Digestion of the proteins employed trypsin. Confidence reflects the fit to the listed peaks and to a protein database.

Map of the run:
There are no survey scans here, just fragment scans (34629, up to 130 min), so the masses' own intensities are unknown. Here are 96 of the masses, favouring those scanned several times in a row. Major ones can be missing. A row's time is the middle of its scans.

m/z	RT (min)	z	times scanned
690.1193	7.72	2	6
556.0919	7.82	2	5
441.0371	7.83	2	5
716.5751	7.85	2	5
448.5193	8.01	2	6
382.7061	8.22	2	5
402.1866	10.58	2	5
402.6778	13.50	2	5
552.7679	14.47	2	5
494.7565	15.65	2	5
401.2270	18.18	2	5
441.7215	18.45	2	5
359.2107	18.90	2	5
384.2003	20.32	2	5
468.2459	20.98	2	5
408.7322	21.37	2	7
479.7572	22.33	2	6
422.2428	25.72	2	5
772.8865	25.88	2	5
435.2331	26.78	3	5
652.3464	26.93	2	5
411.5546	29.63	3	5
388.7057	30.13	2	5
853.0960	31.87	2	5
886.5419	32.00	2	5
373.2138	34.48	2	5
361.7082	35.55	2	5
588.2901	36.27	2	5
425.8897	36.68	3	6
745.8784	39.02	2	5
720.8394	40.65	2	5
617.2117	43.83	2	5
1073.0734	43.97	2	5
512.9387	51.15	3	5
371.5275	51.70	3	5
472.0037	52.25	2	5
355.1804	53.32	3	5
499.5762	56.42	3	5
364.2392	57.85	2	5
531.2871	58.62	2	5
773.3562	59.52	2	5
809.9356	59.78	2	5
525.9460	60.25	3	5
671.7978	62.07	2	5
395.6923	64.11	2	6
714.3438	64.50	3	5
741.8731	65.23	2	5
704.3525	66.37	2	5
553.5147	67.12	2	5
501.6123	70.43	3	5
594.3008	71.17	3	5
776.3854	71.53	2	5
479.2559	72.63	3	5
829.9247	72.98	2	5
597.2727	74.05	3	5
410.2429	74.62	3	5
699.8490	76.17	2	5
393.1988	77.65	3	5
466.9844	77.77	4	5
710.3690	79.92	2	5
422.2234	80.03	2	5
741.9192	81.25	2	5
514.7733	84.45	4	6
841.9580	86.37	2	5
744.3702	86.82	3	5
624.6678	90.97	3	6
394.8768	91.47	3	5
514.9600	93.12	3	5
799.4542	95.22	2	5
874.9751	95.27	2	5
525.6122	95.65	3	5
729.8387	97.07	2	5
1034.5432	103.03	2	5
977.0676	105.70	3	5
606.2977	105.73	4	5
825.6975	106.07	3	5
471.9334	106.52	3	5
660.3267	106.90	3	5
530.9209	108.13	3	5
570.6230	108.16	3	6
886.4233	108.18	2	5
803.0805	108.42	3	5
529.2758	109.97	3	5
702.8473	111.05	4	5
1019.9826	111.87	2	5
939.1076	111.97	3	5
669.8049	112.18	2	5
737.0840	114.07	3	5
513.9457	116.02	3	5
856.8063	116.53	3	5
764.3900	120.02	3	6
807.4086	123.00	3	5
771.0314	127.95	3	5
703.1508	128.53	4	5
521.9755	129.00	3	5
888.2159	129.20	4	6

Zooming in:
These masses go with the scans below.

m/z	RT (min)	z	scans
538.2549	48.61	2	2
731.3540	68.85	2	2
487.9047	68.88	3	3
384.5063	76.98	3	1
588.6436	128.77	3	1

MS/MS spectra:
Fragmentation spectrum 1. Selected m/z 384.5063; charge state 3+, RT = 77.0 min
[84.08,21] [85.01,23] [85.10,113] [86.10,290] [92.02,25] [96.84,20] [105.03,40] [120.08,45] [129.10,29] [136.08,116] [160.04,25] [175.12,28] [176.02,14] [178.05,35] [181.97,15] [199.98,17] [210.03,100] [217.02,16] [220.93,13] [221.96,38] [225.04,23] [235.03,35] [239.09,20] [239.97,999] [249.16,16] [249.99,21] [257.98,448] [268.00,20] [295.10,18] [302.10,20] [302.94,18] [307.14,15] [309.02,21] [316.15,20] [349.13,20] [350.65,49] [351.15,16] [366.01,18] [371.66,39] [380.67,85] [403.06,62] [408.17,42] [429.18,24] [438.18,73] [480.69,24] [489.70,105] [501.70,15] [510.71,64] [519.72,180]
Sequences that fit:
* LYDELYAAR + a calcium ion in place of two protons (+37.947 Da) (site open) (highly likely)
Ions assigned: 175.12 (y1), 380.67 (y6 2+), 438.18 (y7 2+), 519.72 (y8 2+), 371.66 (y6-H2O 2+), 429.18 (y7-H2O 2+), 510.71 (y8-H2O 2+), 249.16 (a2), 86.10 (imm. L/I), 136.08 (imm. Y)

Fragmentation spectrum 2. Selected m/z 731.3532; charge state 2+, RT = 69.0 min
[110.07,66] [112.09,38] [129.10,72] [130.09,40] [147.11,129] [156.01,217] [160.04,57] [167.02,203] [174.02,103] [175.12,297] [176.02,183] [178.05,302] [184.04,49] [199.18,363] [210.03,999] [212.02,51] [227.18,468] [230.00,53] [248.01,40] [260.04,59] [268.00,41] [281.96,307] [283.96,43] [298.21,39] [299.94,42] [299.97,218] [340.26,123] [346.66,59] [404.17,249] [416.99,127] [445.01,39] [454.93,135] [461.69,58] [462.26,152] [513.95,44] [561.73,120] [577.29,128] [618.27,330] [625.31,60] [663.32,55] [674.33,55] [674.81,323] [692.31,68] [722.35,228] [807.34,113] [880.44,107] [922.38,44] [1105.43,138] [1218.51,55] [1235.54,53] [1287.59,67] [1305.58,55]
Sequences that fit:
* ILLAEDDDDMRR (almost certain)
Ions assigned: 175.12 (y1), 462.26 (y3), 577.29 (y4), 807.34 (y6), 404.17 (y6 2+), 922.38 (y7), 461.69 (y7 2+), 561.73 (y9 2+), 1235.54 (y10), 618.27 (y10 2+), 674.81 (y11 2+), 227.18 (b2), 340.26 (b3), 1287.59 (b11), 1105.43 (y9-NH3), 1218.51 (y10-NH3), 199.18 (a2), 722.35 (p-H2O 2+), 298.21 (internal LLA), 112.09 (imm. R-NH3)

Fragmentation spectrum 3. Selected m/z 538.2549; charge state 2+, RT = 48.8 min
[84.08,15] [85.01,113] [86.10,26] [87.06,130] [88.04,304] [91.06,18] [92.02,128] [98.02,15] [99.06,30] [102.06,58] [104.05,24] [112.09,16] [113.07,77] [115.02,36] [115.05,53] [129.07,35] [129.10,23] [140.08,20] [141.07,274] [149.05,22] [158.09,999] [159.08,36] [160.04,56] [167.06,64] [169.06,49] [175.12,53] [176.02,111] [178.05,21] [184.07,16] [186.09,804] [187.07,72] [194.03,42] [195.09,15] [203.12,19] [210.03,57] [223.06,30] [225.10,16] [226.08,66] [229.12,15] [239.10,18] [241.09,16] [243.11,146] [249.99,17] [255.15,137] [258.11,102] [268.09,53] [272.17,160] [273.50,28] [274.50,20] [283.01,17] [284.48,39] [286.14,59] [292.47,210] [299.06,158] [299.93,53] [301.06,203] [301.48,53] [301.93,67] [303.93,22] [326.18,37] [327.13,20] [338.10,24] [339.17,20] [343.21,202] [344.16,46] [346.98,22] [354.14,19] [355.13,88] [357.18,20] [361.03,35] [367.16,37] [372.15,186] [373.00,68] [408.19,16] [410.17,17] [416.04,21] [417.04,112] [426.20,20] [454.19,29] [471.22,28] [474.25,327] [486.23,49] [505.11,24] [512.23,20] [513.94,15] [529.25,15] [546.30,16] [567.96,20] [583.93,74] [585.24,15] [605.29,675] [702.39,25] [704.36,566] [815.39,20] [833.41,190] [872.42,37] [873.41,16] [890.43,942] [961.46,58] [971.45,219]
Sequences that fit:
* NAGEVMMAPR (almost certain)
Ions assigned: 175.12 (y1), 272.17 (y2), 343.21 (y3), 474.25 (y4), 605.29 (y5), 704.36 (y6), 833.41 (y7), 890.43 (y8), 961.46 (y9), 186.09 (b2), 243.11 (b3), 372.15 (b4), 471.22 (b5), 255.15 (y2-NH3), 326.18 (y3-NH3), 815.39 (y7-H2O), 872.42 (y8-H2O), 169.06 (b2-NH3), 225.10 (b3-H2O), 226.08 (b3-NH3), 354.14 (b4-H2O), 355.13 (b4-NH3), 454.19 (b5-NH3), 585.24 (b6-NH3), 87.06 (a1), 158.09 (a2), 344.16 (a4), 529.25 (p-H2O 2+), 129.07 (internal AG), 159.08 (internal GE-CO), 187.07 (internal GE), 229.12 (internal EV), 258.11 (internal AGE), 286.14 (internal GEV), 357.18 (internal AGEV), 102.06 (imm. E), 104.05 (imm. M), 112.09 (imm. R-NH3)

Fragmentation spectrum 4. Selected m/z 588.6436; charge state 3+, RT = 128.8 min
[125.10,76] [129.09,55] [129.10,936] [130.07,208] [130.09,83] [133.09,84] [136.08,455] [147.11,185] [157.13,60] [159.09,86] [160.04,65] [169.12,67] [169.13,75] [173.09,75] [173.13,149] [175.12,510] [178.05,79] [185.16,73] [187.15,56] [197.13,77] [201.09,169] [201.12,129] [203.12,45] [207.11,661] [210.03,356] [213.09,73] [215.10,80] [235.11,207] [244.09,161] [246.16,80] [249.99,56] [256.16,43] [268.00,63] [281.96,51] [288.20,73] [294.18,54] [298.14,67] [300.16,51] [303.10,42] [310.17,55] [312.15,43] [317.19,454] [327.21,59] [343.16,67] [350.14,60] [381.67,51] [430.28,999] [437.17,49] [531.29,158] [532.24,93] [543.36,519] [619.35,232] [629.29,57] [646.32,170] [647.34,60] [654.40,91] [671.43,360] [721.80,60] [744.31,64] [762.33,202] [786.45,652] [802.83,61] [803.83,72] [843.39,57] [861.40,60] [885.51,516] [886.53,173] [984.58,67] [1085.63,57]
Sequences that fit:
* SFDSLETVVDQIIAAR (almost certain)
Ions assigned: 175.12 (y1), 246.16 (y2), 317.19 (y3), 430.28 (y4), 543.36 (y5), 671.43 (y6), 786.45 (y7), 885.51 (y8), 984.58 (y9), 1085.63 (y10), 235.11 (b2), 350.14 (b3), 437.17 (b4), 654.40 (y6-NH3), 532.24 (b5-H2O), 762.33 (b7-H2O), 861.40 (b8-H2O), 207.11 (a2), 173.13 (internal SL-CO), 201.12 (internal SL), 215.10 (internal VD), 244.09 (internal DQ), 256.16 (internal IAA), 343.16 (internal VDQ)

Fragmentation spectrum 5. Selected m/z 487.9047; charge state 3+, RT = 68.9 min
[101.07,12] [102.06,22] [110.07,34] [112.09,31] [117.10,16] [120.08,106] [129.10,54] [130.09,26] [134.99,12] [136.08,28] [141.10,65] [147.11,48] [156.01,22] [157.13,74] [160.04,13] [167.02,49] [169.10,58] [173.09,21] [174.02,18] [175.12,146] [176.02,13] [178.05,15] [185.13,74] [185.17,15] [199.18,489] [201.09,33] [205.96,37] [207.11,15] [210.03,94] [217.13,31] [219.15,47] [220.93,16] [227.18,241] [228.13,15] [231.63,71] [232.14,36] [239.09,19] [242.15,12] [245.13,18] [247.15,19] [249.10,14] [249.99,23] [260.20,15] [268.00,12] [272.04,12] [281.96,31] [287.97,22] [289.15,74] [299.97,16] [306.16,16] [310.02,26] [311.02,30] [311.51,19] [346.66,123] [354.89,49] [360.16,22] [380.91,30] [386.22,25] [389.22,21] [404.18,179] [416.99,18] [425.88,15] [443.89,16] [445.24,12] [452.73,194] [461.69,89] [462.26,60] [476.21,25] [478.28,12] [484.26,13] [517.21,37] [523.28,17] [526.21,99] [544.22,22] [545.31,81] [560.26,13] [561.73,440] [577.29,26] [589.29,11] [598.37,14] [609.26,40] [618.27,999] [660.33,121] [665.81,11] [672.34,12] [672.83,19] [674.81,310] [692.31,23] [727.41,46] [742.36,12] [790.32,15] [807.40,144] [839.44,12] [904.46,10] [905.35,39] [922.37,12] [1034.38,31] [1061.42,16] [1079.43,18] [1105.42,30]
Same neutral mass as scan 2, at another charge and at about the same time. Recurring here: scan 2's y3, y4, y6 2+, y7, y7 2+, y9 2+, y10 2+ and y11 2+.
Sequences that fit:
* ILLAEDDDDMRR (almost certain)
Ions assigned: 175.12 (y1), 462.26 (y3), 231.63 (y3 2+), 577.29 (y4), 289.15 (y4 2+), 346.66 (y5 2+), 404.18 (y6 2+), 922.37 (y7), 461.69 (y7 2+), 526.21 (y8 2+), 561.73 (y9 2+), 618.27 (y10 2+), 674.81 (y11 2+), 227.18 (b2), 445.24 (y3-NH3), 560.26 (y4-NH3), 790.32 (y6-NH3), 905.35 (y7-NH3), 1034.38 (y8-NH3), 517.21 (y8-H2O 2+), 1105.42 (y9-NH3), 665.81 (y11-H2O 2+), 199.18 (a2), 157.13 (internal LA-CO), 173.09 (internal AE-CO), 185.13 (internal LA), 201.09 (internal AE), 102.06 (imm. E), 112.09 (imm. R-NH3)

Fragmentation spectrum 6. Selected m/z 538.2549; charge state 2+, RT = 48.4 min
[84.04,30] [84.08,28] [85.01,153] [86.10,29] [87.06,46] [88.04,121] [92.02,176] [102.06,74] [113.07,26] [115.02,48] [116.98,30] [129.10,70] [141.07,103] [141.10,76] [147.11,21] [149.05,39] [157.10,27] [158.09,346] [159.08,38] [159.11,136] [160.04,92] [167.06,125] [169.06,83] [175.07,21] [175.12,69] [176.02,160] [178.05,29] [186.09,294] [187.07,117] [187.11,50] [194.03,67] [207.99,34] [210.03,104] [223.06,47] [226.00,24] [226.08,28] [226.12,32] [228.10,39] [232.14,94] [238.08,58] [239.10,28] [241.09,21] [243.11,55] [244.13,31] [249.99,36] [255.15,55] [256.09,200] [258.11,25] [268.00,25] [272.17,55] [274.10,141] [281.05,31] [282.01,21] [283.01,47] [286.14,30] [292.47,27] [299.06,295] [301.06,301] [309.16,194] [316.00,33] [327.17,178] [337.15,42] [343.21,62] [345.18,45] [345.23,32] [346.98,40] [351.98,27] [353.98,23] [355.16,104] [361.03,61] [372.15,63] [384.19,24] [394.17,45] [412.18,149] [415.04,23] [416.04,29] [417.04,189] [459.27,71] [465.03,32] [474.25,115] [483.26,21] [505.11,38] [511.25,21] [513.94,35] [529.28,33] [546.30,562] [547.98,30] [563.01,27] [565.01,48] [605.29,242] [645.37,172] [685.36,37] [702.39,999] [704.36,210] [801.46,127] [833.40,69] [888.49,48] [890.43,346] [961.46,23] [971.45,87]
The same precursor as scan 3 and at about the same time. Recurring here: that scan's y2, y3, y4, y5, y6, y7, y8 and y9.
Sequences that fit:
* NAGEVMMAPR (almost certain)
Ions assigned: 175.12 (y1), 272.17 (y2), 343.21 (y3), 474.25 (y4), 605.29 (y5), 704.36 (y6), 833.40 (y7), 890.43 (y8), 961.46 (y9), 186.09 (b2), 243.11 (b3), 372.15 (b4), 255.15 (y2-NH3), 169.06 (b2-NH3), 226.08 (b3-NH3), 87.06 (a1), 158.09 (a2), 258.11 (internal AGE), 286.14 (internal GEV), 84.04 (imm. E-H2O), 102.06 (imm. E)
Another precursor seems to contribute: EGSVGVSNLGR, 2+, precursor 537.78. Ions: 187.07 (b2), 232.14 (y2), 274.10 (b3), 345.23 (y3), 459.27 (y4), 546.30 (y5), 645.37 (y6), 702.39 (y7), 801.46 (y8), 888.49 (y9)

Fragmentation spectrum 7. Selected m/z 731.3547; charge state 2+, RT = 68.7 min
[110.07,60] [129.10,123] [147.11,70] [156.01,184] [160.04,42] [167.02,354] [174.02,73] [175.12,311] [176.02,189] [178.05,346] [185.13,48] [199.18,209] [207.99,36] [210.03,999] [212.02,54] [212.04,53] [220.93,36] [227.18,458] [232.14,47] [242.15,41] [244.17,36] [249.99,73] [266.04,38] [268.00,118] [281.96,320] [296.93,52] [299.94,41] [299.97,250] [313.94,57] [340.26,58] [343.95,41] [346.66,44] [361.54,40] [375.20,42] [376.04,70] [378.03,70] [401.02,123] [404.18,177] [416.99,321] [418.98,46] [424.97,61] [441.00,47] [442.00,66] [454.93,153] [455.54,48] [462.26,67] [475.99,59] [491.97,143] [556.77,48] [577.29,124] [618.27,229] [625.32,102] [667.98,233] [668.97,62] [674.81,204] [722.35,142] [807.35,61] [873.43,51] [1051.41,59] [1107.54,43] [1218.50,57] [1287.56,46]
Same neutral mass as scan 5, in a different charge state and at about the same time. The peaks in common include that scan's b2, y1, y3, y4, y6 2+, y10 2+ and y11 2+.
Sequences that fit:
* ILLAEDDDDMRR (almost certain)
Ions assigned: 175.12 (y1), 462.26 (y3), 577.29 (y4), 807.35 (y6), 404.18 (y6 2+), 1051.41 (y8), 618.27 (y10 2+), 674.81 (y11 2+), 227.18 (b2), 340.26 (b3), 1218.50 (y10-NH3), 199.18 (a2), 722.35 (p-H2O 2+)

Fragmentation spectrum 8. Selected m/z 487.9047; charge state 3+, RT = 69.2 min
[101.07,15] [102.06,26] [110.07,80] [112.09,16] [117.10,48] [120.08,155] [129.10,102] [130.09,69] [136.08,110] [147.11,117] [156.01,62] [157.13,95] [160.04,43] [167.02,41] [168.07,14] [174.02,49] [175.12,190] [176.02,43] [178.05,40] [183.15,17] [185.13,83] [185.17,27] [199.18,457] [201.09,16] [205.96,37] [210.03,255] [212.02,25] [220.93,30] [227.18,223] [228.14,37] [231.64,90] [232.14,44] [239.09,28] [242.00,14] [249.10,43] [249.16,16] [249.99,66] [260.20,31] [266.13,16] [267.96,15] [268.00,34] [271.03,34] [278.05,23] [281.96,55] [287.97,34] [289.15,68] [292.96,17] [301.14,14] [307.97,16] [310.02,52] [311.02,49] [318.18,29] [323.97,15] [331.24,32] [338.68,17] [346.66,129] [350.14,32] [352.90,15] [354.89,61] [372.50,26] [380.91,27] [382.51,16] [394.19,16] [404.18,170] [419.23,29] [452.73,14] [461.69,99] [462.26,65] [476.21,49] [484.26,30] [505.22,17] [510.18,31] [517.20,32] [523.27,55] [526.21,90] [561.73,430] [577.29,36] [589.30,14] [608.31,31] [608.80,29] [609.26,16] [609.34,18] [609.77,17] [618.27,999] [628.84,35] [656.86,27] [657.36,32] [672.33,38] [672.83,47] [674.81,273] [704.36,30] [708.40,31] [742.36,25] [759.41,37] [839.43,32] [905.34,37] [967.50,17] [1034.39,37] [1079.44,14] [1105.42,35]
The same precursor as scan 5 and at about the same time. Shared peaks include scan 5's y4 2+, y5 2+, y6 2+, y7 2+, y8 2+, y9 2+, y10 2+ and y11 2+.
Sequences that fit:
* ILLAEDDDDMRR (almost certain)
Ions assigned: 175.12 (y1), 462.26 (y3), 231.64 (y3 2+), 577.29 (y4), 289.15 (y4 2+), 346.66 (y5 2+), 404.18 (y6 2+), 461.69 (y7 2+), 526.21 (y8 2+), 561.73 (y9 2+), 618.27 (y10 2+), 674.81 (y11 2+), 227.18 (b2), 905.34 (y7-NH3), 1034.39 (y8-NH3), 517.20 (y8-H2O 2+), 199.18 (a2), 157.13 (internal LA-CO), 185.13 (internal LA), 201.09 (internal AE), 102.06 (imm. E), 112.09 (imm. R-NH3)

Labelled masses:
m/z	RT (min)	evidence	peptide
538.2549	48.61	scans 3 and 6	NAGEVMMAPR
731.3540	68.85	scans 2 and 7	ILLAEDDDDMRR
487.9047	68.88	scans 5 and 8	ILLAEDDDDMRR
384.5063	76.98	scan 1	LYDELYAAR + a calcium ion in place of two protons (+37.947 Da) (site open)
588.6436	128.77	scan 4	SFDSLETVVDQIIAAR